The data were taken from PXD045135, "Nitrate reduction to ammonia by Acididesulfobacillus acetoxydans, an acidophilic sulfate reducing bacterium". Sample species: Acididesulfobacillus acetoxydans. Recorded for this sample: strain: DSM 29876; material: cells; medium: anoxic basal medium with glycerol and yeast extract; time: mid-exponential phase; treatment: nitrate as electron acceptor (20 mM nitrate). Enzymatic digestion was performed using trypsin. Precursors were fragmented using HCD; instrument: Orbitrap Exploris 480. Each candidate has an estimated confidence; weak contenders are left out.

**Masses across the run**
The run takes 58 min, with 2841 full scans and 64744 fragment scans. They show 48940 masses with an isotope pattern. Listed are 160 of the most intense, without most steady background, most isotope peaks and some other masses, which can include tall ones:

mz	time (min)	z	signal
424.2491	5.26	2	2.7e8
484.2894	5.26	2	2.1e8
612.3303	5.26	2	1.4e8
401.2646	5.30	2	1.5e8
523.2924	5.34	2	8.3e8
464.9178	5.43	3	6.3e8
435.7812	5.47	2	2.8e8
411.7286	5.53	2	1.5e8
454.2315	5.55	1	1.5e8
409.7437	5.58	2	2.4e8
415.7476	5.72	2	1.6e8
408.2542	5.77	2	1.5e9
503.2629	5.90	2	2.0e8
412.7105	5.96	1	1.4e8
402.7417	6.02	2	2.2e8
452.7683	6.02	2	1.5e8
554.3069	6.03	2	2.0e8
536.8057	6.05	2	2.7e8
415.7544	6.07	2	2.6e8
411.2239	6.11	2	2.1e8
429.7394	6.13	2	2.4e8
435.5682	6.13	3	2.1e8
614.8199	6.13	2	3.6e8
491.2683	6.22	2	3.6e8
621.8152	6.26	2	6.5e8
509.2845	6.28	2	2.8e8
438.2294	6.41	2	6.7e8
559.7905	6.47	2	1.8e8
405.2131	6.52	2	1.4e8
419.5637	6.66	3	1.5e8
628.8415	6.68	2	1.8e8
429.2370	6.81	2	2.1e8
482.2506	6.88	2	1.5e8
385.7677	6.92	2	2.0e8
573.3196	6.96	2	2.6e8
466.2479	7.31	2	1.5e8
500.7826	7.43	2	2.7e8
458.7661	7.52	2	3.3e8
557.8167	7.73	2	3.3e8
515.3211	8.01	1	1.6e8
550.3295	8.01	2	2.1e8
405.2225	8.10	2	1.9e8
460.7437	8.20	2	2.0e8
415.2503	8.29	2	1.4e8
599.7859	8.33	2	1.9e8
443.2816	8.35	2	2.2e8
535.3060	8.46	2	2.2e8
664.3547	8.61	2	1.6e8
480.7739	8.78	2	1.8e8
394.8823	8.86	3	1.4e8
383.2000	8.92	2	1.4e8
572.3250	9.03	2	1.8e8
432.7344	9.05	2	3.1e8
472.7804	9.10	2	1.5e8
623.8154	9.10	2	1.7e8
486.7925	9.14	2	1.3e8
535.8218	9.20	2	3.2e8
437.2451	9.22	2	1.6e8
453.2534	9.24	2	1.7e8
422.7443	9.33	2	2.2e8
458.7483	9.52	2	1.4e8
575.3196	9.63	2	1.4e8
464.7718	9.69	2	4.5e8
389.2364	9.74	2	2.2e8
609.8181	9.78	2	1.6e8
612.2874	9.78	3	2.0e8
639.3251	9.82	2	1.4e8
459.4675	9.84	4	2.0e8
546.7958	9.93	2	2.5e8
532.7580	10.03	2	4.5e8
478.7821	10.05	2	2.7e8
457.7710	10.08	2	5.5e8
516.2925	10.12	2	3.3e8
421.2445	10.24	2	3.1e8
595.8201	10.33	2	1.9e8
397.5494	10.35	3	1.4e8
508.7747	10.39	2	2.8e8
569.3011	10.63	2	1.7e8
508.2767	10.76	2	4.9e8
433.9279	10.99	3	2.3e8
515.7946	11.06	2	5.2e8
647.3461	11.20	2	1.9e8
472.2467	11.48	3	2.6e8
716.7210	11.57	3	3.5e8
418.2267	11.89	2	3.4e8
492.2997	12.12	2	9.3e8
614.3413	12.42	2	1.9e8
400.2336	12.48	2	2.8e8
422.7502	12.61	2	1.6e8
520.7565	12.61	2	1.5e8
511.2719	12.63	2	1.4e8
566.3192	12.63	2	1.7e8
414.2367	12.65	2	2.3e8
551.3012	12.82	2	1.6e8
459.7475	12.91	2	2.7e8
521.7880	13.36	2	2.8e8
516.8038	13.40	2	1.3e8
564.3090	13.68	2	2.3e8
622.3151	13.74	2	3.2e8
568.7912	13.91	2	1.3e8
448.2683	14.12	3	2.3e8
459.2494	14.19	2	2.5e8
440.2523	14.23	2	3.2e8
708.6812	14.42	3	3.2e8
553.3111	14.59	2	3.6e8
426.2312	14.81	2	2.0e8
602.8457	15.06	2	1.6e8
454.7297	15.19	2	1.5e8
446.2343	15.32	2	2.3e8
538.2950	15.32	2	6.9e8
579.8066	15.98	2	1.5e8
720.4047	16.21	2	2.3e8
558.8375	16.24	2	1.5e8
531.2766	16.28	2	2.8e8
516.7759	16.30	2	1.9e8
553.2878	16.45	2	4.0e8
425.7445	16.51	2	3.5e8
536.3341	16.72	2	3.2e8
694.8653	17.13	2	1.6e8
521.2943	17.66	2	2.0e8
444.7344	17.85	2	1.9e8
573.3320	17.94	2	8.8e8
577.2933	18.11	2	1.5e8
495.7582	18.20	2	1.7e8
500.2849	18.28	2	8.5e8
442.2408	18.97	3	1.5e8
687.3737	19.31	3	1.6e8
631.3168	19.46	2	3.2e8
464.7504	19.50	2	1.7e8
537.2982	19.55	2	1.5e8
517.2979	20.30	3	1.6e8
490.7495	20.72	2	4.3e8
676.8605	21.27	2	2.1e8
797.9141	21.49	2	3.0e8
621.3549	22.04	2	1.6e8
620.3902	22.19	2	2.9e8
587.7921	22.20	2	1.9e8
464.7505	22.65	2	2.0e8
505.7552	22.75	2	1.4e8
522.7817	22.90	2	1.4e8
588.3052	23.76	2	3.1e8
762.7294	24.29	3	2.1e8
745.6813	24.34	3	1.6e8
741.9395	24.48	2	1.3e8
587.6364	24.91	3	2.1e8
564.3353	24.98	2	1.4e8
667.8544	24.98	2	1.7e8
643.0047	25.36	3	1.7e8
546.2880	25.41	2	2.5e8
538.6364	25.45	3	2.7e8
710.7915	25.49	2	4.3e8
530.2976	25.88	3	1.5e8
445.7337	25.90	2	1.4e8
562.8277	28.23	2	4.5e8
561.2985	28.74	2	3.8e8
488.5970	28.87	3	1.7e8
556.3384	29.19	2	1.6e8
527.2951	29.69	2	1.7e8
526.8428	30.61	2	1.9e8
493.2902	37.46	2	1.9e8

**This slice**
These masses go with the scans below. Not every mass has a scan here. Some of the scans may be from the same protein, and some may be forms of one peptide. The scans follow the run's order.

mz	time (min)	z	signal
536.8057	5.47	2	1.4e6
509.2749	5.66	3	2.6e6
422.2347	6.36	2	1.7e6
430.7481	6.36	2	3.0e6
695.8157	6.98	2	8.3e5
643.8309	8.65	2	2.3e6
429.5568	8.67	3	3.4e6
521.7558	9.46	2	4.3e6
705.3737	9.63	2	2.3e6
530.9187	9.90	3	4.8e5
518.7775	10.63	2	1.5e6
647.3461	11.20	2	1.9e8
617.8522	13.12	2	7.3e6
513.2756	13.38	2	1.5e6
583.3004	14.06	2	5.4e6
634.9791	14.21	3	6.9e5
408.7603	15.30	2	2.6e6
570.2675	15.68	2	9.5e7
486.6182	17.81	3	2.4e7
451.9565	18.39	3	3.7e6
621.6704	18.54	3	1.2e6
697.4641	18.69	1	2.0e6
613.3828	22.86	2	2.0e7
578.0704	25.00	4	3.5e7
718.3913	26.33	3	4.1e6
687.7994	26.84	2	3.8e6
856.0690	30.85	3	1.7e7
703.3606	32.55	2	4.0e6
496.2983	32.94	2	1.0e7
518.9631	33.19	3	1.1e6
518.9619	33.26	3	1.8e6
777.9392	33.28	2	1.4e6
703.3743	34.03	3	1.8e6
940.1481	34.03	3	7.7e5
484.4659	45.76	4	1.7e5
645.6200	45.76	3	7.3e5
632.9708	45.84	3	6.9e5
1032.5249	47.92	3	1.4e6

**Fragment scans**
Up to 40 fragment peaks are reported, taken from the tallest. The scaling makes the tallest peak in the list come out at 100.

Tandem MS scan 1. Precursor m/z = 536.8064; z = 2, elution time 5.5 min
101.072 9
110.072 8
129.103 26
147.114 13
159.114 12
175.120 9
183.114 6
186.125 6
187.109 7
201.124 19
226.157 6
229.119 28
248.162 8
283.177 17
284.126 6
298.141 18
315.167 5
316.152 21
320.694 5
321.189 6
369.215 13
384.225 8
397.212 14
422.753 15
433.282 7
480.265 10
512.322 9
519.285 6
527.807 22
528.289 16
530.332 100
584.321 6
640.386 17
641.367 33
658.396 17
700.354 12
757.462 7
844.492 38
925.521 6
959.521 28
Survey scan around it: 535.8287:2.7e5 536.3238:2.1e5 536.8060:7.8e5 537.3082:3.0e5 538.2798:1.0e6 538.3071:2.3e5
Likeliest peptide: LDSVQPGKTK
Match probability: 0.99
Source protein: Citrate lyase alpha chain (DEACI_2621, A0A8S0X5V0)
Annotation: 101.072 = immonium Q | 129.103 = y1-H2O+ | 147.114 = y1+ | 159.114 = internal SV-CO | 186.125 = internal GK | 187.109 = internal SV | 201.124 = a2+ | 229.119 = b2+ | 248.162 = y2+ | 283.177 = internal PGK | 298.141 = b3-H2O+ | 315.167 = internal SVQ | 316.152 = b3+ | 320.694 = y6-H2O++ | 321.189 = y6-NH3++ | 384.225 = internal PGKT | 397.212 = b4-H2O+ | 422.753 = y8++ | 433.282 = y4+ | 480.265 = y9++ | 512.322 = y5-H2O+ | 528.289 = p-NH3++ | 530.332 = y5+ | 640.386 = y6-H2O+ | 641.367 = y6-NH3+ | 658.396 = y6+ | 757.462 = y7+ | 844.492 = y8+ | 959.521 = y9+

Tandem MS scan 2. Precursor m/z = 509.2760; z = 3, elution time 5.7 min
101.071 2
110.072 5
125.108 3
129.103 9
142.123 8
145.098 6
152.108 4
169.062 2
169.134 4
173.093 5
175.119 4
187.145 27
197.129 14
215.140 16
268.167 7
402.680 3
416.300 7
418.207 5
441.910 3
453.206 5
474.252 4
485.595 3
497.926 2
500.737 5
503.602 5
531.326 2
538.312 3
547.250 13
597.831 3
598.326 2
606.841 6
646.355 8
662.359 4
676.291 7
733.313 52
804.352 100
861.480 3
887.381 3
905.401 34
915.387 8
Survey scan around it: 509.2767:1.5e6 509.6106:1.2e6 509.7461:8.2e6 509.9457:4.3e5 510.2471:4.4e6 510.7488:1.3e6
Likeliest peptide: ANQHTLSKDDLRK
Match probability: 0.99
Source protein: Nif-specific regulatory protein (DEACI_1610, A0A8S0VYX0)
Annotation: 101.071 = immonium Q | 110.072 = immonium H | 129.103 = y1-H2O+ | 169.062 = b2-NH3+ | 416.300 = y3+ | 485.595 = y12+++ | 503.602 = p-NH3+++ | 531.326 = y4+ | 538.312 = y9++ | 547.250 = b10-NH3++ | 597.831 = y10-H2O++ | 598.326 = y10-NH3++ | 606.841 = y10++ | 646.355 = y5+ | 662.359 = y11-NH3++ | 861.480 = y7+

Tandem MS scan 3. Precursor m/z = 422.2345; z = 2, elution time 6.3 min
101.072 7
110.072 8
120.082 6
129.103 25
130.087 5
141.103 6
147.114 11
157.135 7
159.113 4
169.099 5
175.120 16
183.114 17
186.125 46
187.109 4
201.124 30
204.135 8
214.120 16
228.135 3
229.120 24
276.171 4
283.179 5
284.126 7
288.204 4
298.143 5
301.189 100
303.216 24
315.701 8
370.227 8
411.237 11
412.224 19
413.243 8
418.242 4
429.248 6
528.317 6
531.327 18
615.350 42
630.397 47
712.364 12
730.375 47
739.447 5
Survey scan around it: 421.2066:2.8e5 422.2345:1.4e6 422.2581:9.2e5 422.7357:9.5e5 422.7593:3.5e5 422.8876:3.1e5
Relative to scan 1, this peptide measures about 229.14 Da lighter. Recurring here: scan 1's b2+ and y1+. Moved by the same mass: scan 1's y4+ to 204.135 (y2+ here), y5+ to 301.189 (y3+ here), y6+ to 429.248 (y4+ here), y7+ to 528.317 (y5+ here), y8+ to 615.350 (y6+ here).
Likeliest peptide: LDSVQPGK
Match probability: 0.99
Source protein: Citrate lyase alpha chain (DEACI_2621, A0A8S0X5V0)
Annotation: 101.072 = immonium Q | 129.103 = y1-H2O+ | 130.087 = y1-NH3+ | 147.114 = y1+ | 186.125 = y2-H2O+ | 187.109 = y2-NH3+ | 201.124 = a2+ | 204.135 = y2+ | 228.135 = internal VQ | 229.120 = b2+ | 283.179 = y3-H2O+ | 298.143 = b3-H2O+ | 301.189 = y3+ | 411.237 = y4-H2O+ | 412.224 = y4-NH3+ | 429.248 = y4+ | 528.317 = y5+ | 615.350 = y6+ | 712.364 = y7-H2O+ | 730.375 = y7+

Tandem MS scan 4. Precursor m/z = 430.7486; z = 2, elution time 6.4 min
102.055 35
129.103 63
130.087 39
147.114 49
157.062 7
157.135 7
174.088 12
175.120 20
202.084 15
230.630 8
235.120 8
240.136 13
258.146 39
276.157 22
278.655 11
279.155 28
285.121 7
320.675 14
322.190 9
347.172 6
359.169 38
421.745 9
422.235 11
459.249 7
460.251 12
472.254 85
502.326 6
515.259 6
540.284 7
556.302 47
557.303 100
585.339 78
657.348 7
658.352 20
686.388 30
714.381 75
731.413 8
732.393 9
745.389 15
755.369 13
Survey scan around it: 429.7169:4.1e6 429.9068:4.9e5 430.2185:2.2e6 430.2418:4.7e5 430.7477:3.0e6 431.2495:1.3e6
Likeliest peptide: RSDLIEK
Match probability: 0.95
Source protein: Citrate lyase alpha chain (DEACI_2621, A0A8S0X5V0)
Annotation: 102.055 = immonium E | 129.103 = y1-H2O+ | 130.087 = y1-NH3+ | 147.114 = y1+ | 258.146 = y2-H2O+ | 276.157 = y2+ | 359.169 = b3+ | 421.745 = p-H2O++ | 422.235 = p-NH3++ | 472.254 = b4+ | 502.326 = y4+ | 585.339 = b5+ | 686.388 = a6+ | 714.381 = b6+

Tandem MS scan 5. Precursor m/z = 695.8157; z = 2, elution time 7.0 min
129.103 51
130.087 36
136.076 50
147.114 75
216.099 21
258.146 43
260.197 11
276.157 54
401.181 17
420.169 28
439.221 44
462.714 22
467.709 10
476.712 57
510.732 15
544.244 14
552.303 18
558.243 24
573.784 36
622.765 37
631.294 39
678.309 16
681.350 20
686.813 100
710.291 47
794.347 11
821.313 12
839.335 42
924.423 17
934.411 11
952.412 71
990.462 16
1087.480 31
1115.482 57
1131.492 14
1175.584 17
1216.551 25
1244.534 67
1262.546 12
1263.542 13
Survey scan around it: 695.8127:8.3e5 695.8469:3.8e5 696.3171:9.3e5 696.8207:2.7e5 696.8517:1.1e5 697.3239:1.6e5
Likeliest peptide: EDRHGDELYEK
Match probability: 0.99
Source protein: Leucine dehydrogenase (DEACI_2530, A0A8S0WGR4)
Annotation: 129.103 = y1-H2O+ | 130.087 = y1-NH3+ | 136.076 = immonium Y | 147.114 = y1+ | 258.146 = y2-H2O+ | 276.157 = y2+ | 401.181 = b3+ | 420.169 = b7++ | 439.221 = y3+ | 467.709 = b8-H2O++ | 476.712 = b8++ | 552.303 = y4+ | 558.243 = b9++ | 573.784 = y9++ | 622.765 = b10++ | 631.294 = y10++ | 681.350 = y5+ | 686.813 = p-H2O++ | 710.291 = b6+ | 821.313 = b7-H2O+ | 839.335 = b7+ | 924.423 = a8+ | 934.411 = b8-H2O+ | 952.412 = b8+ | 990.462 = y8+ | 1087.480 = a9+ | 1115.482 = b9+ | 1244.534 = b10+

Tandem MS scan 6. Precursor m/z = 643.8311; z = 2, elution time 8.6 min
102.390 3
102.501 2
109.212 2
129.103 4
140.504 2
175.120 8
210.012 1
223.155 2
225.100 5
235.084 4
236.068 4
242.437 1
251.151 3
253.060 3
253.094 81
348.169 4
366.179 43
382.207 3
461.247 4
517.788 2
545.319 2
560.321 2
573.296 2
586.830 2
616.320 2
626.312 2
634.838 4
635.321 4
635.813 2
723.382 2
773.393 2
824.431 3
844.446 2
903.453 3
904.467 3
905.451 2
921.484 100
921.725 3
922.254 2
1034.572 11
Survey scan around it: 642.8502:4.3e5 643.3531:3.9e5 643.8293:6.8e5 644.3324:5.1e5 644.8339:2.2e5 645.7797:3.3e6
Likeliest peptide: DHIPTYKAADR
Match probability: 0.99
Source protein: Leucine dehydrogenase (DEACI_2530, A0A8S0WGR4)
Annotation: 175.120 = y1+ | 223.155 = internal HI-CO | 225.100 = a2+ | 235.084 = b2-H2O+ | 251.151 = internal HI | 253.094 = b2+ | 348.169 = b3-H2O+ | 366.179 = b3+ | 461.247 = y8++ | 517.788 = y9++ | 560.321 = y5+ | 635.321 = p-NH3++ | 723.382 = y6+ | 824.431 = y7+ | 904.467 = y8-NH3+ | 921.484 = y8+ | 1034.572 = y9+

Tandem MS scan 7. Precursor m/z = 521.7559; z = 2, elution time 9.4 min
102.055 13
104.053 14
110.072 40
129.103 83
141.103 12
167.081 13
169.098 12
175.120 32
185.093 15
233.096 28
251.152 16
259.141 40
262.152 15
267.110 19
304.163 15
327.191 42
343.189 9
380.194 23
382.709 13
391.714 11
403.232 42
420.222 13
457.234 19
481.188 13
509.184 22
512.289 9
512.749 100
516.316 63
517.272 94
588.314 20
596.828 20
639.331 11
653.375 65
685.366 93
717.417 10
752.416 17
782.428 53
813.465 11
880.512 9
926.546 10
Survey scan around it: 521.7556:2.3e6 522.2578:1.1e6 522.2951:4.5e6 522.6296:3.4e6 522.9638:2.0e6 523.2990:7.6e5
Likeliest peptide: EMEHLVER
Match probability: 0.99
Source protein: Nif-specific regulatory protein (DEACI_1610, A0A8S0VYX0)
Annotation: 102.055 = a1+ | 104.053 = immonium M | 110.072 = immonium H | 175.120 = y1+ | 233.096 = a2+ | 251.152 = internal HL | 267.110 = internal EH | 304.163 = y2+ | 327.191 = y5++ | 380.194 = internal EHL | 382.709 = y6-H2O++ | 391.714 = y6++ | 403.232 = y3+ | 457.234 = y7++ | 509.184 = b4-H2O+ | 512.749 = p-H2O++ | 516.316 = y4+ | 653.375 = y5+
Probable second peptide in the scan: MKLHELKPAPGSTR, 3+, precursor 522.29. Ions: 420.222 = y4+ | 517.272 = y5+ | 588.314 = y6+ | 639.331 = b5+ | 685.366 = y7+ | 752.416 = b6+ | 813.465 = y8+ | 880.512 = b7+ | 926.546 = y9+

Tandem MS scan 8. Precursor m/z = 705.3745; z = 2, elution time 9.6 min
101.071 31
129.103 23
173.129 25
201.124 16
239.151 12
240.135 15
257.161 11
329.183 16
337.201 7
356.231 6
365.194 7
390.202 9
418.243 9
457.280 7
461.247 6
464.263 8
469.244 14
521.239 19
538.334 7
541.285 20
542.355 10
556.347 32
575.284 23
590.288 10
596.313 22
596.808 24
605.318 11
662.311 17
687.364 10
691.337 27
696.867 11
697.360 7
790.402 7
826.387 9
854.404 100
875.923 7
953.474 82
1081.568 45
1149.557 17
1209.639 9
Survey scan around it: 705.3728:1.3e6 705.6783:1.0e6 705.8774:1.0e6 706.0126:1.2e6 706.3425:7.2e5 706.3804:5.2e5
Likeliest peptide: SLQKVYTEQTGR
Match probability: 0.99
Source protein: Beta-Ala-Xaa dipeptidase (DEACI_2857, A0A8S0WPU6)
Annotation: 101.071 = immonium Q | 173.129 = a2+ | 201.124 = b2+ | 257.161 = internal QK | 329.183 = b3+ | 356.231 = internal QKV | 457.280 = b4+ | 461.247 = y4+ | 538.334 = b5-H2O+ | 541.285 = y9++ | 556.347 = b5+ | 590.288 = y5+ | 596.313 = y10-H2O++ | 596.808 = y10-NH3++ | 605.318 = y10++ | 691.337 = y6+ | 696.867 = p-NH3++ | 854.404 = y7+ | 953.474 = y8+ | 1081.568 = y9+ | 1209.639 = y10+
Probable second peptide in the scan: LGGHVNEASTPDFKEDDRK, 3+, precursor 705.68. Ions: 365.194 = b4+ | 418.243 = y3+ | 464.263 = b5+ | 662.311 = y5+ | 1149.557 = y9+

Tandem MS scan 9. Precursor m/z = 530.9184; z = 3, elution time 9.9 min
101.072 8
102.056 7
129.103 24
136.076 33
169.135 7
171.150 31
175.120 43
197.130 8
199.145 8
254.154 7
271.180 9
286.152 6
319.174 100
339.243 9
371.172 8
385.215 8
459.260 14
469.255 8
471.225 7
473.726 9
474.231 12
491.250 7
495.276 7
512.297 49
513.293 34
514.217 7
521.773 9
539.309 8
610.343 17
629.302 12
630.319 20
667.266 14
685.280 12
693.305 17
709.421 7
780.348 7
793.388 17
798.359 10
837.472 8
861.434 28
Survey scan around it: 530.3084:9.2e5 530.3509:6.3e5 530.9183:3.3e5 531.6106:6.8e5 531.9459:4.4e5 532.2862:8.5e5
Likeliest peptide: HQGMSGSLYGNPNTK
Match probability: 0.90
Source protein: Citrate lyase alpha chain (DEACI_2621, A0A8S0X5V0)
Annotation: 101.072 = immonium Q | 129.103 = y1-H2O+ | 136.076 = immonium Y | 459.260 = y4+ | 630.319 = y6+ | 667.266 = b7-H2O+ | 685.280 = b7+ | 780.348 = b8-H2O+ | 793.388 = y7+ | 798.359 = b8+

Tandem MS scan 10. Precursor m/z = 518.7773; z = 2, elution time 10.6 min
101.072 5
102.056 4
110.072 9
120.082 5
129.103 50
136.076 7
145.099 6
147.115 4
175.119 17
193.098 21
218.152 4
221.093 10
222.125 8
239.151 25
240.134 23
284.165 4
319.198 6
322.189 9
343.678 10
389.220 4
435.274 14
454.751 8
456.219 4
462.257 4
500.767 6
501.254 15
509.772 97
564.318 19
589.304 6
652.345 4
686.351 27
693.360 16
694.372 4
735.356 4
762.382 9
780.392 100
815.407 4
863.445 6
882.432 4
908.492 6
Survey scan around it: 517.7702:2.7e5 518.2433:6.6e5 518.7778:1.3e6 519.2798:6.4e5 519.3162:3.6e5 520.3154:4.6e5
Likeliest peptide: QKSEELFR
Match probability: 0.99
Source protein: Leucine dehydrogenase (DEACI_2530, A0A8S0WGR4)
Annotation: 101.072 = a1+ | 102.056 = immonium E | 120.082 = immonium F | 175.119 = y1+ | 239.151 = b2-H2O+ | 240.134 = b2-NH3+ | 322.189 = y2+ | 435.274 = y3+ | 454.751 = y7++ | 509.772 = p-H2O++ | 564.318 = y4+ | 693.360 = y5+ | 762.382 = y6-H2O+ | 780.392 = y6+ | 908.492 = y7+

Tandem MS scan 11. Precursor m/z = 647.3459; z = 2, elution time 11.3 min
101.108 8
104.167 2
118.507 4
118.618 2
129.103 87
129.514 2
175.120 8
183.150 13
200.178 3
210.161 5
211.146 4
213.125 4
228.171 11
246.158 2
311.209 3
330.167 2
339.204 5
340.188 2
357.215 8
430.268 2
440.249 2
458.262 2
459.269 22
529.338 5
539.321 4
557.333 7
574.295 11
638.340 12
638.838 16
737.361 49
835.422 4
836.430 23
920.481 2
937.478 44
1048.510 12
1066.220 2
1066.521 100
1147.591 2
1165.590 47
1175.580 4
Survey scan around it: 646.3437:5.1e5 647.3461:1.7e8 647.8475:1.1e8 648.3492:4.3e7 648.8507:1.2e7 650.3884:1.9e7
Likeliest peptide: KVETVYDNVAR
Match probability: 0.99
Source protein: Leucine dehydrogenase (DEACI_2530, A0A8S0WGR4)
Annotation: 101.108 = a1+ | 175.120 = y1+ | 200.178 = a2+ | 210.161 = b2-H2O+ | 211.146 = b2-NH3+ | 228.171 = b2+ | 246.158 = y2+ | 330.167 = internal VET | 339.204 = b3-H2O+ | 340.188 = b3-NH3+ | 357.215 = b3+ | 430.268 = a4+ | 440.249 = b4-H2O+ | 458.262 = b4+ | 459.269 = y4+ | 529.338 = a5+ | 539.321 = b5-H2O+ | 557.333 = b5+ | 574.295 = y5+ | 638.340 = p-H2O++ | 638.838 = p-NH3++ | 737.361 = y6+ | 835.422 = b7+ | 836.430 = y7+ | 937.478 = y8+ | 1048.510 = y9-H2O+ | 1066.521 = y9+ | 1165.590 = y10+

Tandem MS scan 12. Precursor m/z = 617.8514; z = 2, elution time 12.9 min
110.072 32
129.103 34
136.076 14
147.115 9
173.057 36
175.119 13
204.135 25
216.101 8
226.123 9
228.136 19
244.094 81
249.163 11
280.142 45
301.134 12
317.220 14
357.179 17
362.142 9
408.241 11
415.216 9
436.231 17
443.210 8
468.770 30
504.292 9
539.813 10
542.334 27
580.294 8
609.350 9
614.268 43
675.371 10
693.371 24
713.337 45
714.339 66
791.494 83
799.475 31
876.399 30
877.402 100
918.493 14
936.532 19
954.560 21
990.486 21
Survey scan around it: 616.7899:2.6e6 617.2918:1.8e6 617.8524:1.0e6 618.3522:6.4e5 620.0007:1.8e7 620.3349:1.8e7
Likeliest peptide: GVAAHGSLPQLGK
Match probability: 0.99
Source protein: Beta-Ala-Xaa dipeptidase (DEACI_2857, A0A8S0WPU6)
Annotation: 110.072 = immonium H | 129.103 = a2+ | 147.115 = y1+ | 204.135 = y2+ | 228.136 = b3+ | 280.142 = internal AAH | 317.220 = y3+ | 408.241 = a5+ | 436.231 = b5+ | 468.770 = y9++ | 504.292 = y10++ | 539.813 = y11++ | 542.334 = y5+ | 580.294 = b7+ | 609.350 = p-NH3++ | 675.371 = b8-H2O+ | 693.371 = b8+ | 799.475 = y8+ | 918.493 = b10+ | 936.532 = y9+

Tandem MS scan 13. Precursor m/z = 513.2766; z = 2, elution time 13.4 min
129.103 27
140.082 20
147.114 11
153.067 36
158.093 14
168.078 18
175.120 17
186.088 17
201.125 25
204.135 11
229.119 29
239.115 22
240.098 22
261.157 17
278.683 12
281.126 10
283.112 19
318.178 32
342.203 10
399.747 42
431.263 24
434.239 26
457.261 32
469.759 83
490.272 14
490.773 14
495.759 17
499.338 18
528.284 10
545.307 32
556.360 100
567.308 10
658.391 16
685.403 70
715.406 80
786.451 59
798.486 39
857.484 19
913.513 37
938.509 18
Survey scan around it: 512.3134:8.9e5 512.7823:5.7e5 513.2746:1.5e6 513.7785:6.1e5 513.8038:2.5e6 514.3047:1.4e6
Likeliest peptide: N(-17.03)AAAGLNLGGGK
Match probability: 0.70
Other possibilities: something else [0.30]
Source protein: Leucine dehydrogenase (DEACI_2530, A0A8S0WGR4), if the peptide is right
Annotation: 129.103 = y1-H2O+ | 147.114 = y1+ | 204.135 = y2+ | 240.098 = b3+ | 261.157 = y3+ | 318.178 = y4+ | 431.263 = y5+ | 528.284 = y6-NH3+ | 545.307 = y6+ | 658.391 = y7+ | 715.406 = y8+ | 786.451 = y9+ | 857.484 = y10+

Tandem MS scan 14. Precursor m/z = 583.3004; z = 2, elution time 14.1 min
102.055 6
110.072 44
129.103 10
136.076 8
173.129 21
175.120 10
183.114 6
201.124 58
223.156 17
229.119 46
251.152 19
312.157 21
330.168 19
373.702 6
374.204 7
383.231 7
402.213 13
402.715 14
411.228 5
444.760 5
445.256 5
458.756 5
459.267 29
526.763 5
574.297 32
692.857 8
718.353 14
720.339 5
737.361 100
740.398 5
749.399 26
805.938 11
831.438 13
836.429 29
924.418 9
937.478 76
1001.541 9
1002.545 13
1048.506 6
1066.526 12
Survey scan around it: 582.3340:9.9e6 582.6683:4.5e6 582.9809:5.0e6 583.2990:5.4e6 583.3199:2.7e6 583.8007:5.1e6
Relative to scan 11, this peptide measures about 128.09 Da lighter. Shared peaks include that scan's y1+, y4+, y5+, y6+, y7+, y8+ and y9+. Moved by the same mass: scan 11's b3+ to 229.119 (b2+ here), b4+ to 330.168 (b3+ here).
Likeliest peptide: VETVYDNVAR
Match probability: 0.99
Source protein: Leucine dehydrogenase (DEACI_2530, A0A8S0WGR4)
Annotation: 102.055 = immonium E | 136.076 = immonium Y | 175.120 = y1+ | 201.124 = a2+ | 229.119 = b2+ | 312.157 = b3-H2O+ | 330.168 = b3+ | 411.228 = b4-H2O+ | 459.267 = y4+ | 574.297 = y5+ | 720.339 = y6-NH3+ | 737.361 = y6+ | 836.429 = y7+ | 937.478 = y8+ | 1048.506 = y9-H2O+ | 1066.526 = y9+

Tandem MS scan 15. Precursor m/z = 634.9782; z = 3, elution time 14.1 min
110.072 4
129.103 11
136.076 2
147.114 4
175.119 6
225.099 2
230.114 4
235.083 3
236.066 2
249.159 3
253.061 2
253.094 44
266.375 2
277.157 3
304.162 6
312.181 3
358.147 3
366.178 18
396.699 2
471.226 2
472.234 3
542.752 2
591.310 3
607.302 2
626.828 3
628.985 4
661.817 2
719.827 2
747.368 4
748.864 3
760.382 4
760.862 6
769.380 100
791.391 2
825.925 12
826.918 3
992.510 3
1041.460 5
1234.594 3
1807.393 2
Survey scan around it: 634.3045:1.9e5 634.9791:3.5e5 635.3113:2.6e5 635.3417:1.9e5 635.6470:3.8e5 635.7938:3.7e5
Compared with scan 6, the neutral mass is about 616.27 Da heavier. Recurring here: that scan's b2+, b3+ and y1+. Moved by the same mass, divided by the ion's charge: that scan's y8++ to 769.380 (y13++ here), y9++ to 825.925 (y14++ here).
Likeliest peptide: DHIPTYKAADRMAEER
Match probability: 0.90
Source protein: Leucine dehydrogenase (DEACI_2530, A0A8S0WGR4)
Annotation: 110.072 = immonium H | 136.076 = immonium Y | 175.119 = y1+ | 225.099 = a2+ | 235.083 = b2-H2O+ | 253.094 = b2+ | 304.162 = y2+ | 366.178 = b3+ | 628.985 = p-H2O+++ | 661.817 = y11-NH3++ | 760.382 = y13-H2O++ | 760.862 = y13-NH3++ | 769.380 = y13++ | 791.391 = y6+ | 825.925 = y14++

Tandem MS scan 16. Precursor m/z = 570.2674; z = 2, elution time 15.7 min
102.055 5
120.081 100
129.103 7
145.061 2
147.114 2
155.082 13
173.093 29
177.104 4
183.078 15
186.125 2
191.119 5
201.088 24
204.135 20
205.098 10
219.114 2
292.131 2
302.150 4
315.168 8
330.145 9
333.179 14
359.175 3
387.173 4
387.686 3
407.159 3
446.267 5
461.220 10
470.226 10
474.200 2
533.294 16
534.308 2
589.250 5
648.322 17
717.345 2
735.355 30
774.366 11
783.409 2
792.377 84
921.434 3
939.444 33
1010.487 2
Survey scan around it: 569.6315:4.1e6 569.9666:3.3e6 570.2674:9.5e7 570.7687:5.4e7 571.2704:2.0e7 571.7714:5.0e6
Likeliest peptide: EAFGSDSLEGK
Match probability: 0.99
Source protein: Leucine dehydrogenase (DEACI_2530, A0A8S0WGR4)
Annotation: 102.055 = a1+ | 120.081 = immonium F | 129.103 = y1-H2O+ | 145.061 = internal GS | 147.114 = y1+ | 173.093 = a2+ | 177.104 = internal FG-CO | 183.078 = b2-H2O+ | 186.125 = y2-H2O+ | 191.119 = internal AF-CO | 201.088 = b2+ | 204.135 = y2+ | 205.098 = internal FG | 219.114 = internal AF | 292.131 = internal FGS | 315.168 = y3-H2O+ | 330.145 = b3-H2O+ | 333.179 = y3+ | 359.175 = y7-H2O++ | 387.173 = b4-H2O+ | 387.686 = y8-H2O++ | 407.159 = internal FGSD | 446.267 = y4+ | 461.220 = y9-H2O++ | 470.226 = y9++ | 474.200 = b5-H2O+ | 533.294 = y5+ | 648.322 = y6+ | 717.345 = y7-H2O+ | 735.355 = y7+ | 774.366 = y8-H2O+ | 792.377 = y8+ | 921.434 = y9-H2O+ | 939.444 = y9+ | 1010.487 = y10+

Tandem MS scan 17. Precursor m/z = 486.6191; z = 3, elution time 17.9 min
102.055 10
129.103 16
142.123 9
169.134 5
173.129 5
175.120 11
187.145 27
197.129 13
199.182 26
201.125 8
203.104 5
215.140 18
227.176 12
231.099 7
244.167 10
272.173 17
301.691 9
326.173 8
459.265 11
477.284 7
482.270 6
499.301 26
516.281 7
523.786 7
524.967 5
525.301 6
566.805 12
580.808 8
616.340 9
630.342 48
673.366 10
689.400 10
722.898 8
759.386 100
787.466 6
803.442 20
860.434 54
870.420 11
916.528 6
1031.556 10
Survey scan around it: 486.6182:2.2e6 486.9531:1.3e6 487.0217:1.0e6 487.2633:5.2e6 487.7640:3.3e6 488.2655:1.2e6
Likeliest peptide: LIVTDINSEAVKR
Match probability: 0.99
Source protein: Leucine dehydrogenase (DEACI_2530, A0A8S0WGR4)
Annotation: 102.055 = immonium E | 175.120 = y1+ | 199.182 = a2+ | 227.176 = b2+ | 516.281 = y9++ | 566.805 = y10++ | 616.340 = y11++ | 689.400 = y6+ | 803.442 = y7+ | 916.528 = y8+ | 1031.556 = y9+
Probable second peptide in the scan: LTEMNLPR, 2+, precursor 487.26. Ions: 215.140 = b2+ | 272.173 = y2+ | 499.301 = y4+ | 630.342 = y5+ | 759.386 = y6+ | 860.434 = y7+

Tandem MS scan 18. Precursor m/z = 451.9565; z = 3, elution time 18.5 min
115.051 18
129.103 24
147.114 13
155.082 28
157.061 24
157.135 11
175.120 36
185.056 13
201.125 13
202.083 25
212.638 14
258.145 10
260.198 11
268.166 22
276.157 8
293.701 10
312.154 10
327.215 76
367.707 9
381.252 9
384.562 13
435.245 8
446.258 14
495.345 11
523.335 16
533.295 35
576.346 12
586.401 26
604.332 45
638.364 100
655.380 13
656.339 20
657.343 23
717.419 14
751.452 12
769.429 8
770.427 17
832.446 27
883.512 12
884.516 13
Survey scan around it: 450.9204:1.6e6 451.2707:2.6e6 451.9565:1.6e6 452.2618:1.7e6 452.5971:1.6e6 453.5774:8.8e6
Likeliest peptide: ALKDLNLPLTKK
Match probability: 0.90
Source protein: Beta-Ala-Xaa dipeptidase (DEACI_2857, A0A8S0WPU6)
Annotation: 129.103 = y1-H2O+ | 147.114 = y1+ | 157.135 = a2+ | 293.701 = y5++ | 586.401 = y5+ | 655.380 = b6+
Probable second peptide in the scan: RAVPVDLASGIEK, 3+, precursor 452.26. Ions: 276.157 = y2+ | 327.215 = b3+ | 446.258 = y4+ | 523.335 = b5+ | 533.295 = y5+ | 604.332 = y6+ | 638.364 = b6+ | 717.419 = y7+ | 832.446 = y8+

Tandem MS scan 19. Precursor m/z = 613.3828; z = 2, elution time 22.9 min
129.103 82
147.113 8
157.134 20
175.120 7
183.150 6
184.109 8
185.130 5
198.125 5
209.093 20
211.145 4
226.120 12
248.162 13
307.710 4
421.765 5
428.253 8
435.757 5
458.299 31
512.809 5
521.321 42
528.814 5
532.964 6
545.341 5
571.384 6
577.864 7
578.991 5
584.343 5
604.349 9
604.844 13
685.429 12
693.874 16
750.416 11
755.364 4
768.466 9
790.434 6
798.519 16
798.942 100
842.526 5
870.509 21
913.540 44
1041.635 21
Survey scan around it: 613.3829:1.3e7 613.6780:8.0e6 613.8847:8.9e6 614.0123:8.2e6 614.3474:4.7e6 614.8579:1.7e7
Likeliest peptide: ALKDLNLPLTK
Match probability: 0.99
Source protein: Beta-Ala-Xaa dipeptidase (DEACI_2857, A0A8S0WPU6)
Annotation: 129.103 = y1-H2O+ | 147.113 = y1+ | 157.134 = a2+ | 183.150 = internal LP-CO | 185.130 = b2+ | 211.145 = internal LP | 248.162 = y2+ | 428.253 = b4+ | 458.299 = y4+ | 512.809 = y9-NH3++ | 521.321 = y9++ | 571.384 = y5+ | 577.864 = y10++ | 685.429 = y6+ | 768.466 = b7+ | 798.519 = y7+ | 913.540 = y8+ | 1041.635 = y9+

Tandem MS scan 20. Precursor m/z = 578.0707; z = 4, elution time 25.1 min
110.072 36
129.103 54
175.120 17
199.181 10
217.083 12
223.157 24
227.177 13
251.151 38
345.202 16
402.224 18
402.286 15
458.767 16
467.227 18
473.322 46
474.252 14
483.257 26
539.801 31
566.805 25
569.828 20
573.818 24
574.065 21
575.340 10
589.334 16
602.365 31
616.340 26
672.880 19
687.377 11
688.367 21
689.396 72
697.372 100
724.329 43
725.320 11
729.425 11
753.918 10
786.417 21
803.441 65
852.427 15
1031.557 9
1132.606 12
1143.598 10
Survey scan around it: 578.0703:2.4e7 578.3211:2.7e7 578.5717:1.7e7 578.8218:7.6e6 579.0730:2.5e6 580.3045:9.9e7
Relative to scan 17, this peptide measures about 851.42 Da heavier. The peaks in common include that scan's y1+, y6+, y7+, y9+, y10++ and y11++.
Likeliest peptide: HLTDEGAKLIVTDINSEAVKR
Match probability: 0.99
Source protein: Leucine dehydrogenase (DEACI_2530, A0A8S0WGR4)
Annotation: 110.072 = immonium H | 175.120 = y1+ | 199.181 = internal LI-CO | 217.083 = internal TD | 223.157 = a2+ | 227.177 = internal LI | 251.151 = b2+ | 345.202 = y6++ | 402.224 = y7++ | 402.286 = y3+ | 458.767 = y8++ | 467.227 = b4+ | 473.322 = y4+ | 474.252 = b9-H2O++ | 483.257 = b9++ | 539.801 = b10++ | 566.805 = y10++ | 573.818 = p-NH3++++ | 574.065 = p-NH3++++ M+1 | 589.334 = b11++ | 602.365 = y5+ | 616.340 = y11++ | 672.880 = y12++ | 688.367 = b13-H2O++ | 689.396 = y6+ | 697.372 = b13++ | 724.329 = b7+ | 729.425 = y13++ | 753.918 = b14++ | 786.417 = y7-NH3+ | 803.441 = y7+ | 852.427 = b8+ | 1031.557 = y9+ | 1132.606 = y10+

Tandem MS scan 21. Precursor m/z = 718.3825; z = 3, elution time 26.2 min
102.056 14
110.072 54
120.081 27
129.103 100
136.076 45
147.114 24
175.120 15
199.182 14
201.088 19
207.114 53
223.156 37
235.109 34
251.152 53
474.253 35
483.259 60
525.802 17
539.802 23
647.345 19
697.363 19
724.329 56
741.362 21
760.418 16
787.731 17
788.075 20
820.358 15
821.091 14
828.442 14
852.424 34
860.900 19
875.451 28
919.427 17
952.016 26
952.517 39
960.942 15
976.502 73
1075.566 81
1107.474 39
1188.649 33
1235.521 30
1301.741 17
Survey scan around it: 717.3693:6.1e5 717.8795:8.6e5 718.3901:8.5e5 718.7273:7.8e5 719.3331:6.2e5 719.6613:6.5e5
Against scan 20, this peptide measures about 156.13 Da lighter. Shared peaks include scan 20's b2+, b7+, b8+, b9++ and b10++.
Likeliest peptide: HLTDEGAKLIVTDINSEAVK
Match probability: 0.90
Source protein: Leucine dehydrogenase (DEACI_2530, A0A8S0WGR4)
Annotation: 102.056 = immonium E | 110.072 = immonium H | 129.103 = y1-H2O+ | 147.114 = y1+ | 201.088 = internal EA | 223.156 = a2+ | 251.152 = b2+ | 474.253 = b9-H2O++ | 483.259 = b9++ | 539.802 = b10++ | 647.345 = y6+ | 724.329 = b7+ | 760.418 = y7+ | 852.424 = b8+ | 875.451 = y8+ | 952.016 = y18++ | 952.517 = y18++ M+1 | 976.502 = y9+ | 1075.566 = y10+ | 1188.649 = y11+ | 1301.741 = y12+

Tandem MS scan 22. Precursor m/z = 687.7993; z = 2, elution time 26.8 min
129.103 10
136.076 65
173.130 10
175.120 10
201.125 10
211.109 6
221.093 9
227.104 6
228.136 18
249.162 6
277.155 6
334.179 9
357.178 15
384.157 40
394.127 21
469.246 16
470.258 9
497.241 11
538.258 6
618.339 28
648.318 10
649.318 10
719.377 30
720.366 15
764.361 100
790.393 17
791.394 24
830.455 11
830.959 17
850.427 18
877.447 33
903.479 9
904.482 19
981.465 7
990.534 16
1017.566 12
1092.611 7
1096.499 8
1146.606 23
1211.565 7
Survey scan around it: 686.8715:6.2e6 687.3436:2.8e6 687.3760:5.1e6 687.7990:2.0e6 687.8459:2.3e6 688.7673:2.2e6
Likeliest peptide: YDDMMTPFQAR
Match probability: 0.99
Source protein: Beta-Ala-Xaa dipeptidase (DEACI_2857, A0A8S0WPU6)
Annotation: 136.076 = immonium Y | 175.120 = y1+ | 394.127 = b3+ | 618.339 = y5+ | 719.377 = y6+ | 850.427 = y7+ | 981.465 = y8+ | 1096.499 = y9+
Probable second peptide in the scan: YGYIIPEYAER, 2+, precursor 687.34. Ions: 221.093 = b2+ | 384.157 = b3+ | 497.241 = b4+ | 764.361 = y6+ | 877.447 = y7+ | 990.534 = y8+

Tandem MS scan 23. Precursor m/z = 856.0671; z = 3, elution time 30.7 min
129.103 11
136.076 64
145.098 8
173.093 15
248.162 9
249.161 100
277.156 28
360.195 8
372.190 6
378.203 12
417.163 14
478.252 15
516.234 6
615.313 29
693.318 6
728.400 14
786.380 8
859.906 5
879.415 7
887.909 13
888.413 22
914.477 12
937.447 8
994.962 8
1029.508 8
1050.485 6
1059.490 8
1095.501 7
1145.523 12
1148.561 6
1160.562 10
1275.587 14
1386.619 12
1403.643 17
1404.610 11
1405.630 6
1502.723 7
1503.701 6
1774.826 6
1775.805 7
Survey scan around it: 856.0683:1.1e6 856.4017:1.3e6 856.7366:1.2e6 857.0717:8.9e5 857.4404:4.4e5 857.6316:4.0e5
Likeliest peptide: YITAEDVGTNVQDMDWIHTETK
Match probability: 0.99
Source protein: Leucine dehydrogenase (DEACI_2530, A0A8S0WGR4)
Annotation: 129.103 = y1-H2O+ | 136.076 = immonium Y | 145.098 = internal TA-CO | 173.093 = internal TA | 248.162 = y2+ | 249.161 = a2+ | 277.156 = b2+ | 360.195 = b3-H2O+ | 372.190 = internal VGTN | 378.203 = b3+ | 417.163 = internal TAED | 478.252 = y4+ | 615.313 = y5+ | 693.318 = b6+ | 728.400 = y6+ | 879.415 = y15-NH3++ | 887.909 = y15++ | 888.413 = y15++ M+1 | 914.477 = y7+ | 937.447 = y16++ | 994.962 = y17++ | 1029.508 = y8+ | 1050.485 = y18-H2O++ | 1059.490 = y18++ | 1095.501 = b19++ | 1145.523 = y20++ | 1160.562 = y9+ | 1275.587 = y10+ | 1386.619 = y11-NH3+ | 1403.643 = y11+ | 1502.723 = y12+ | 1774.826 = y15+

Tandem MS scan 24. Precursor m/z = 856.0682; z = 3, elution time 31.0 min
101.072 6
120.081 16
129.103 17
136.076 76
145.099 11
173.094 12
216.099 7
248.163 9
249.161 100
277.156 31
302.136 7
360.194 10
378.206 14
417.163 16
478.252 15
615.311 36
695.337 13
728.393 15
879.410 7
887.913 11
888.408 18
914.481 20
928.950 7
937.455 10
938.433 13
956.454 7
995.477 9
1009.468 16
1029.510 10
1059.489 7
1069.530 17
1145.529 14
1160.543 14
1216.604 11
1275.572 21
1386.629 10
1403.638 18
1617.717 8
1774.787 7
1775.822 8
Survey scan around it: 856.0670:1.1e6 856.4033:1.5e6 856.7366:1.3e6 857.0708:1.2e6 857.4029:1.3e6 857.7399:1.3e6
Same precursor as scan 23 and at about the same time. Recurring here: scan 23's y8+, y9+, y10+, y11+, y15++, y16++, y18++ and y20++.
Likeliest peptide: YITAEDVGTNVQDMDWIHTETK
Match probability: 0.99
Source protein: Leucine dehydrogenase (DEACI_2530, A0A8S0WGR4)
Annotation: 101.072 = immonium Q | 129.103 = y1-H2O+ | 136.076 = immonium Y | 145.099 = internal TA-CO | 173.094 = internal TA | 216.099 = internal TN | 248.163 = y2+ | 249.161 = a2+ | 277.156 = b2+ | 302.136 = internal TAE | 360.194 = b3-H2O+ | 378.206 = b3+ | 417.163 = internal TAED | 478.252 = y4+ | 615.311 = y5+ | 728.393 = y6+ | 879.410 = y15-NH3++ | 887.913 = y15++ | 888.408 = y15++ M+1 | 914.481 = y7+ | 928.950 = y16-NH3++ | 937.455 = y16++ | 1029.510 = y8+ | 1059.489 = y18++ | 1145.529 = y20++ | 1160.543 = y9+ | 1275.572 = y10+ | 1386.629 = y11-NH3+ | 1403.638 = y11+ | 1774.787 = y15+

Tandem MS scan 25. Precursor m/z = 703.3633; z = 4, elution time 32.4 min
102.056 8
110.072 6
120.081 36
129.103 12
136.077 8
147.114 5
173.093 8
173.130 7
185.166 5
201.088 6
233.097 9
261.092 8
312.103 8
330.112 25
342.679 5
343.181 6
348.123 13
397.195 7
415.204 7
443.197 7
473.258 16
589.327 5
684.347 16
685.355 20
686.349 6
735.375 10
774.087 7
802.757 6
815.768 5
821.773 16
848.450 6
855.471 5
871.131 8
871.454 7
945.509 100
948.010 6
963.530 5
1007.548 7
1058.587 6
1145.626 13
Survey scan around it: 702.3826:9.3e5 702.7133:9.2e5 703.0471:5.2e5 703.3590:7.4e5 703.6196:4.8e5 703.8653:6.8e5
Likeliest peptide: EAFGSDSLEGKTVAIQGLGHVGYYLAK
Match probability: 0.60
Other possibilities: something else [0.40]
Source protein: Leucine dehydrogenase (DEACI_2530, A0A8S0WGR4), if the peptide is right
Annotation: 102.056 = a1+ | 110.072 = immonium H | 120.081 = immonium F | 129.103 = y1-H2O+ | 136.077 = immonium Y | 147.114 = y1+ | 173.093 = a2+ | 201.088 = b2+ | 589.327 = y11++ | 821.773 = y24+++ | 1007.548 = y9+
Probable second peptide in the scan: EMSIPLSVDTWK, 2+, precursor 703.36. Ions: 261.092 = b2+ | 348.123 = b3+ | 735.375 = y6+ | 945.509 = y8+ | 1145.626 = y10+

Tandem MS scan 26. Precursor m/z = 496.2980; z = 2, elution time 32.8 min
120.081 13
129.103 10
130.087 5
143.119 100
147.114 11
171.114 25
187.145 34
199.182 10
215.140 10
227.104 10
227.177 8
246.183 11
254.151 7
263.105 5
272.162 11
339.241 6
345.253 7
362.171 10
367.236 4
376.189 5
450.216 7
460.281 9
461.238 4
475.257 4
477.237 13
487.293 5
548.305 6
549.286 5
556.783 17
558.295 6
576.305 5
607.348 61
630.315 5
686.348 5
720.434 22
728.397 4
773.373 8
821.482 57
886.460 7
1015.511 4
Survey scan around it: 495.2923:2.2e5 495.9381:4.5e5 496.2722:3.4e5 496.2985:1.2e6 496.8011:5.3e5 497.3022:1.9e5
Likeliest peptide: GITIFDVVK
Match probability: 0.99
Source protein: Beta-Ala-Xaa dipeptidase (DEACI_2857, A0A8S0WPU6)
Annotation: 120.081 = immonium F | 129.103 = y1-H2O+ | 130.087 = y1-NH3+ | 143.119 = a2+ | 147.114 = y1+ | 171.114 = b2+ | 187.145 = internal IT-CO | 215.140 = internal IT | 246.183 = y2+ | 254.151 = b3-H2O+ | 263.105 = internal FD | 272.162 = b3+ | 345.253 = y3+ | 362.171 = internal FDV | 367.236 = b4-H2O+ | 376.189 = internal IFD | 460.281 = y4+ | 475.257 = internal IFDV | 477.237 = internal TIFD | 487.293 = p-H2O++ | 607.348 = y5+ | 720.434 = y6+ | 728.397 = b7-H2O+ | 821.482 = y7+
Probable second peptide in the scan: LLFPELSHVMGSR, 3+, precursor 495.94. Ions: 227.177 = b2+ | 450.216 = y4+ | 549.286 = y5+ | 686.348 = y6+ | 773.373 = y7+ | 886.460 = y8+ | 1015.511 = y9+

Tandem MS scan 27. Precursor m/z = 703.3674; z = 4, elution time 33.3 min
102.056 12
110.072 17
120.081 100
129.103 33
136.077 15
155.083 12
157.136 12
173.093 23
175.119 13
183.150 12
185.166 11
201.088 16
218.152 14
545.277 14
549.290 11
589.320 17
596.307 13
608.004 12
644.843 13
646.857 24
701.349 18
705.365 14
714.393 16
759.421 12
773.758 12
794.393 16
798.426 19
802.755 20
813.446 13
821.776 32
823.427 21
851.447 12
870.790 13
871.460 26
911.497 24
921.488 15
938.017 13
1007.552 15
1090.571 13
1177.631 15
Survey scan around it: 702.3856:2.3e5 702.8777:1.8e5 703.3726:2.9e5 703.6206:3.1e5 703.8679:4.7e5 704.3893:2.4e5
Likeliest peptide: EAFGSDSLEGKTVAIQGLGHVGYYLAK
Match probability: 0.90
Source protein: Leucine dehydrogenase (DEACI_2530, A0A8S0WGR4)
Annotation: 102.056 = a1+ | 110.072 = immonium H | 120.081 = immonium F | 129.103 = y1-H2O+ | 136.077 = immonium Y | 173.093 = a2+ | 201.088 = b2+ | 218.152 = y2+ | 589.320 = y11++ | 644.843 = y12-NH3++ | 714.393 = y6+ | 773.758 = y22+++ | 802.755 = y23+++ | 813.446 = y7+ | 821.776 = y24+++ | 870.790 = y25+++ | 938.017 = y18++ | 1177.631 = y11+

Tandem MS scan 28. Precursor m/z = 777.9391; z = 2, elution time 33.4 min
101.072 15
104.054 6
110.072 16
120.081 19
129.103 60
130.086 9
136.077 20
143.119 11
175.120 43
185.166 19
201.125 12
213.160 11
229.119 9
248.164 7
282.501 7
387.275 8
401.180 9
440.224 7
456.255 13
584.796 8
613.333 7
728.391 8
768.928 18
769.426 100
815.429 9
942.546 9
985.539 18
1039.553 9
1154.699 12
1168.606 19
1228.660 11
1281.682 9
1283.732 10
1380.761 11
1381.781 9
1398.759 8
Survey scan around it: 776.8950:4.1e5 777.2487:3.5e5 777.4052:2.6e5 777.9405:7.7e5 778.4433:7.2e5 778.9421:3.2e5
Likeliest peptide: RDELVQAVQELVR
Match probability: 0.99
Source protein: Beta-Ala-Xaa dipeptidase (DEACI_2857, A0A8S0WPU6)
Annotation: 101.072 = immonium Q | 175.120 = y1+ | 185.166 = internal LV-CO | 213.160 = internal LV | 387.275 = y3+ | 401.180 = b3+ | 456.255 = b8++ | 584.796 = b10++ | 613.333 = b5+ | 768.928 = p-H2O++ | 769.426 = p-NH3++ | 942.546 = y8+ | 1039.553 = b9+ | 1154.699 = y10+ | 1168.606 = b10+ | 1281.682 = b11+ | 1283.732 = y11+ | 1380.761 = b12+ | 1398.759 = y12+

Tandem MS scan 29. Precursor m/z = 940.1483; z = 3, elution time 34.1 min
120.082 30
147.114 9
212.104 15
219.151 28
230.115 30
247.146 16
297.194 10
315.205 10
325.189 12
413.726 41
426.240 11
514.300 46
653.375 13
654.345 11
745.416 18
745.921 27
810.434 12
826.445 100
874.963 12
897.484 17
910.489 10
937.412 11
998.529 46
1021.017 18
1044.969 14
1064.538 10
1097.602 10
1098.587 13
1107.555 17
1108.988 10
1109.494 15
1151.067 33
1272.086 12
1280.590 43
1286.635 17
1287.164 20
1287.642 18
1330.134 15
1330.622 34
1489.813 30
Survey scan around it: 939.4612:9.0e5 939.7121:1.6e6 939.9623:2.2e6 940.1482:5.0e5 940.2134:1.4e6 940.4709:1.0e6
Likeliest peptide: FVTGISSSYGASGDPSPLTALGVYRGMK
Match probability: 0.90
Source protein: Leucine dehydrogenase (DEACI_2530, A0A8S0WGR4)
Annotation: 120.082 = immonium F | 147.114 = y1+ | 219.151 = a2+ | 247.146 = b2+ | 653.375 = y12++ | 654.345 = y5+ | 745.416 = y14++ | 745.921 = y14++ M+1 | 810.434 = y7+ | 874.963 = y17++ | 910.489 = y18++ | 1107.555 = y22++ | 1151.067 = y23++ | 1286.635 = y26++ | 1489.813 = y14+
Probable second peptide in the scan: AGTLTQTLMGEAEHSADRLSMDENVVTAPSQPQAAK, 4+, precursor 939.46. Ions: 230.115 = b3+ | 514.300 = y5+ | 826.445 = y8+ | 897.484 = y9+ | 998.529 = y10+ | 1097.602 = y11+

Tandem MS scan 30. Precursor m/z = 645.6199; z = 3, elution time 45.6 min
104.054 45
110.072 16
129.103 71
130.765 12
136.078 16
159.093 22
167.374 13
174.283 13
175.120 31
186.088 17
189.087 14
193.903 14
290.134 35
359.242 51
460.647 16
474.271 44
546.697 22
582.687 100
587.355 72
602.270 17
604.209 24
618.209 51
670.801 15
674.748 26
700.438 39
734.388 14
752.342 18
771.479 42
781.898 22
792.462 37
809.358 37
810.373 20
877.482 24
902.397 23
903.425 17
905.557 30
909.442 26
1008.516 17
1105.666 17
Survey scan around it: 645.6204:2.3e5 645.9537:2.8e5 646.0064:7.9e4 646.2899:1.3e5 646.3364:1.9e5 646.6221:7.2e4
Likeliest peptide: MWNYASEEDAILDALR and a potassium ion in place of a proton (+37.956 Da), position not fixed by the fragments
Match probability: 0.90
Source protein: Leucine dehydrogenase (DEACI_2530, A0A8S0WGR4)
Annotation: 104.054 = immonium M | 136.078 = immonium Y | 159.093 = immonium W | 175.120 = y1+ | 290.134 = a2+ | 359.242 = y3+ | 474.271 = y4+ | 587.355 = y5+ | 670.801 = y12++ | 700.438 = y6+ | 752.342 = y13++ | 771.479 = y7+ | 809.358 = y14++ | 902.397 = y15++

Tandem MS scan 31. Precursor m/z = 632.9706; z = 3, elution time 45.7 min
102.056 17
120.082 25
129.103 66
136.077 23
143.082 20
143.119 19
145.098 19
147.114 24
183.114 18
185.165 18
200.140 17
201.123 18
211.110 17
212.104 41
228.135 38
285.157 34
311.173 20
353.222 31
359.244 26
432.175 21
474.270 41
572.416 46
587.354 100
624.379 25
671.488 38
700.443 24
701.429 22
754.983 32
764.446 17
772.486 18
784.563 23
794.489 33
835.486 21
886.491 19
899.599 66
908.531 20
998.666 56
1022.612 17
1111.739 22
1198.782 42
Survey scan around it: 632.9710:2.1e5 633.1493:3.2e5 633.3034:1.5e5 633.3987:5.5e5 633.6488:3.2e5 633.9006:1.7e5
Against scan 30, the neutral mass is about 37.95 Da lighter. Shared peaks include that scan's y3+, y4+, y5+ and y6+.
Likeliest peptide: MWNYASEEDAILDALR
Match probability: 0.90
Source protein: Leucine dehydrogenase (DEACI_2530, A0A8S0WGR4)
Annotation: 102.056 = immonium E | 136.077 = immonium Y | 359.244 = y3+ | 432.175 = b3+ | 474.270 = y4+ | 587.354 = y5+ | 700.443 = y6+ | 886.491 = y8+
Probable second peptide in the scan: LNGLAVRVPTPNVSLVDLVAILKK, 4+, precursor 633.15. Ions: 147.114 = y1+ | 228.135 = b2+ | 285.157 = b3+ | 572.416 = y5+ | 671.488 = y6+ | 899.599 = y8+ | 998.666 = y9+ | 1198.782 = y11+

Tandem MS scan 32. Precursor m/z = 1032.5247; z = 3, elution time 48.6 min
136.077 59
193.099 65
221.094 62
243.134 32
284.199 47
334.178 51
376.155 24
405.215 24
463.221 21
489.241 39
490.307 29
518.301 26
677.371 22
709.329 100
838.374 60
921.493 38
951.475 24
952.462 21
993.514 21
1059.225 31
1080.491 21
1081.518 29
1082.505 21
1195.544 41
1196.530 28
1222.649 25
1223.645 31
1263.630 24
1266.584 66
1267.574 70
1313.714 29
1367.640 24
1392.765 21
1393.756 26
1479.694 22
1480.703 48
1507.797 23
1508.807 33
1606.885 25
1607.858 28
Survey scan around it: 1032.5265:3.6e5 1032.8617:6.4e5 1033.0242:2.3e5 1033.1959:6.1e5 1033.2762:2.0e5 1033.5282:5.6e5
Likeliest peptide: GILYAPDYVINAGGVINVADELEGYNAER
Match probability: 0.90
Source protein: Leucine dehydrogenase (DEACI_2530, A0A8S0WGR4)
Annotation: 136.077 = immonium Y | 284.199 = b3+ | 376.155 = internal PDY | 489.241 = y4+ | 490.307 = a5+ | 518.301 = b5+ | 709.329 = y6+ | 838.374 = y7+ | 951.475 = y8+ | 1080.491 = y9+ | 1195.544 = y10+ | 1266.584 = y11+ | 1479.694 = y13+
Probable second peptide in the scan: GYLEYTDLPLVSHDFNGNQASSIVDGLSTIMLGDKMVK, 4+, precursor 1032.77. Ions: 221.094 = b2+ | 334.178 = b3+ | 463.221 = b4+ | 677.371 = y6+ | 921.493 = y8+ | 1392.765 = y13+ | 1507.797 = y14+

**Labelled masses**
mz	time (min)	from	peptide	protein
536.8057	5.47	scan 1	LDSVQPGKTK	Citrate lyase alpha chain (A0A8S0X5V0)
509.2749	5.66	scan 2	ANQHTLSKDDLRK	Nif-specific regulatory protein (A0A8S0VYX0)
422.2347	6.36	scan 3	LDSVQPGK	Citrate lyase alpha chain (A0A8S0X5V0)
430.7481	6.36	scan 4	RSDLIEK	Citrate lyase alpha chain (A0A8S0X5V0)
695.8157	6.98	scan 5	EDRHGDELYEK	Leucine dehydrogenase (A0A8S0WGR4)
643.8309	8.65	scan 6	DHIPTYKAADR	Leucine dehydrogenase (A0A8S0WGR4)
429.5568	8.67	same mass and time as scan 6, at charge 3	DHIPTYKAADR	Leucine dehydrogenase (A0A8S0WGR4)
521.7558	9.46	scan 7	EMEHLVER	Nif-specific regulatory protein (A0A8S0VYX0)
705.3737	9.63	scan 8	SLQKVYTEQTGR	Beta-Ala-Xaa dipeptidase (A0A8S0WPU6)
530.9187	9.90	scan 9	HQGMSGSLYGNPNTK	Citrate lyase alpha chain (A0A8S0X5V0)
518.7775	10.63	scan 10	QKSEELFR	Leucine dehydrogenase (A0A8S0WGR4)
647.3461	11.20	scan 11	KVETVYDNVAR	Leucine dehydrogenase (A0A8S0WGR4)
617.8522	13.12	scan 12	GVAAHGSLPQLGK	Beta-Ala-Xaa dipeptidase (A0A8S0WPU6)
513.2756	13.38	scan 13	N(-17.03)AAAGLNLGGGK (uncertain)	Leucine dehydrogenase (A0A8S0WGR4), if the peptide is right
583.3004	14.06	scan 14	VETVYDNVAR	Leucine dehydrogenase (A0A8S0WGR4)
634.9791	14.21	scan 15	DHIPTYKAADRMAEER	Leucine dehydrogenase (A0A8S0WGR4)
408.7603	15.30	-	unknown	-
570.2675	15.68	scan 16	EAFGSDSLEGK	Leucine dehydrogenase (A0A8S0WGR4)
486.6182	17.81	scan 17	LIVTDINSEAVKR	Leucine dehydrogenase (A0A8S0WGR4)
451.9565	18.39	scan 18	ALKDLNLPLTKK	Beta-Ala-Xaa dipeptidase (A0A8S0WPU6)
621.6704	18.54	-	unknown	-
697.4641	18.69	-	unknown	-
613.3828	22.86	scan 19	ALKDLNLPLTK	Beta-Ala-Xaa dipeptidase (A0A8S0WPU6)
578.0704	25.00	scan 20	HLTDEGAKLIVTDINSEAVKR	Leucine dehydrogenase (A0A8S0WGR4)
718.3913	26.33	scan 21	HLTDEGAKLIVTDINSEAVK	Leucine dehydrogenase (A0A8S0WGR4)
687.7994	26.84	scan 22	YDDMMTPFQAR	Beta-Ala-Xaa dipeptidase (A0A8S0WPU6)
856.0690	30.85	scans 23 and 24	YITAEDVGTNVQDMDWIHTETK	Leucine dehydrogenase (A0A8S0WGR4)
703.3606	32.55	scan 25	EAFGSDSLEGKTVAIQGLGHVGYYLAK (uncertain)	Leucine dehydrogenase (A0A8S0WGR4), if the peptide is right
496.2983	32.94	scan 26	GITIFDVVK	Beta-Ala-Xaa dipeptidase (A0A8S0WPU6)
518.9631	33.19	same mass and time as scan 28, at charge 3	RDELVQAVQELVR	Beta-Ala-Xaa dipeptidase (A0A8S0WPU6)
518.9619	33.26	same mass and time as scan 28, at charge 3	RDELVQAVQELVR	Beta-Ala-Xaa dipeptidase (A0A8S0WPU6)
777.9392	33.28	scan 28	RDELVQAVQELVR	Beta-Ala-Xaa dipeptidase (A0A8S0WPU6)
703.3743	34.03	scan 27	EAFGSDSLEGKTVAIQGLGHVGYYLAK	Leucine dehydrogenase (A0A8S0WGR4)
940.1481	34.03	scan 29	FVTGISSSYGASGDPSPLTALGVYRGMK	Leucine dehydrogenase (A0A8S0WGR4)
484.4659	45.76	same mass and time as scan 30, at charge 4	MWNYASEEDAILDALR, carrying a potassium ion in place of a proton (+37.956 Da) at an undetermined site	Leucine dehydrogenase (A0A8S0WGR4)
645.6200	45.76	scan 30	MWNYASEEDAILDALR + a potassium ion in place of a proton (+37.956 Da) (site open)	Leucine dehydrogenase (A0A8S0WGR4)
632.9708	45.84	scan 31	MWNYASEEDAILDALR	Leucine dehydrogenase (A0A8S0WGR4)
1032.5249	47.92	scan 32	GILYAPDYVINAGGVINVADELEGYNAER	Leucine dehydrogenase (A0A8S0WGR4)

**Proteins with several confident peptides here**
- Scans 1, 3, 4 and 9: 4 peptides of Citrate lyase alpha chain (DEACI_2621, A0A8S0X5V0). These scans cover residues 39-48, 347-361 and 454-460 of its 514 residues.
- Scans 2 and 7: 2 peptides of Nif-specific regulatory protein (DEACI_1610, A0A8S0VYX0). These scans cover residues 2-14 and 372-379 of its 471 residues.
- Scans 5, 6, 10, 11, 14, 15, 16, 17, 20, 21, 23, 24, 27, 29, 30, 31 and 32: 15 peptides of Leucine dehydrogenase (DEACI_2530, A0A8S0WGR4). These scans cover residues 45-60, 90-97, 110-159, 164-211, 266-305, 309-319 and 327-342 of its 355 residues. Scans 13 and 25 may belong here too.
- Scans 8, 12, 18, 19, 22, 26 and 28: 7 peptides of Beta-Ala-Xaa dipeptidase (DEACI_2857, A0A8S0WPU6). These scans cover residues 11-23, 128-139, 183-191, 257-269, 349-359 and 387-398 of its 459 residues.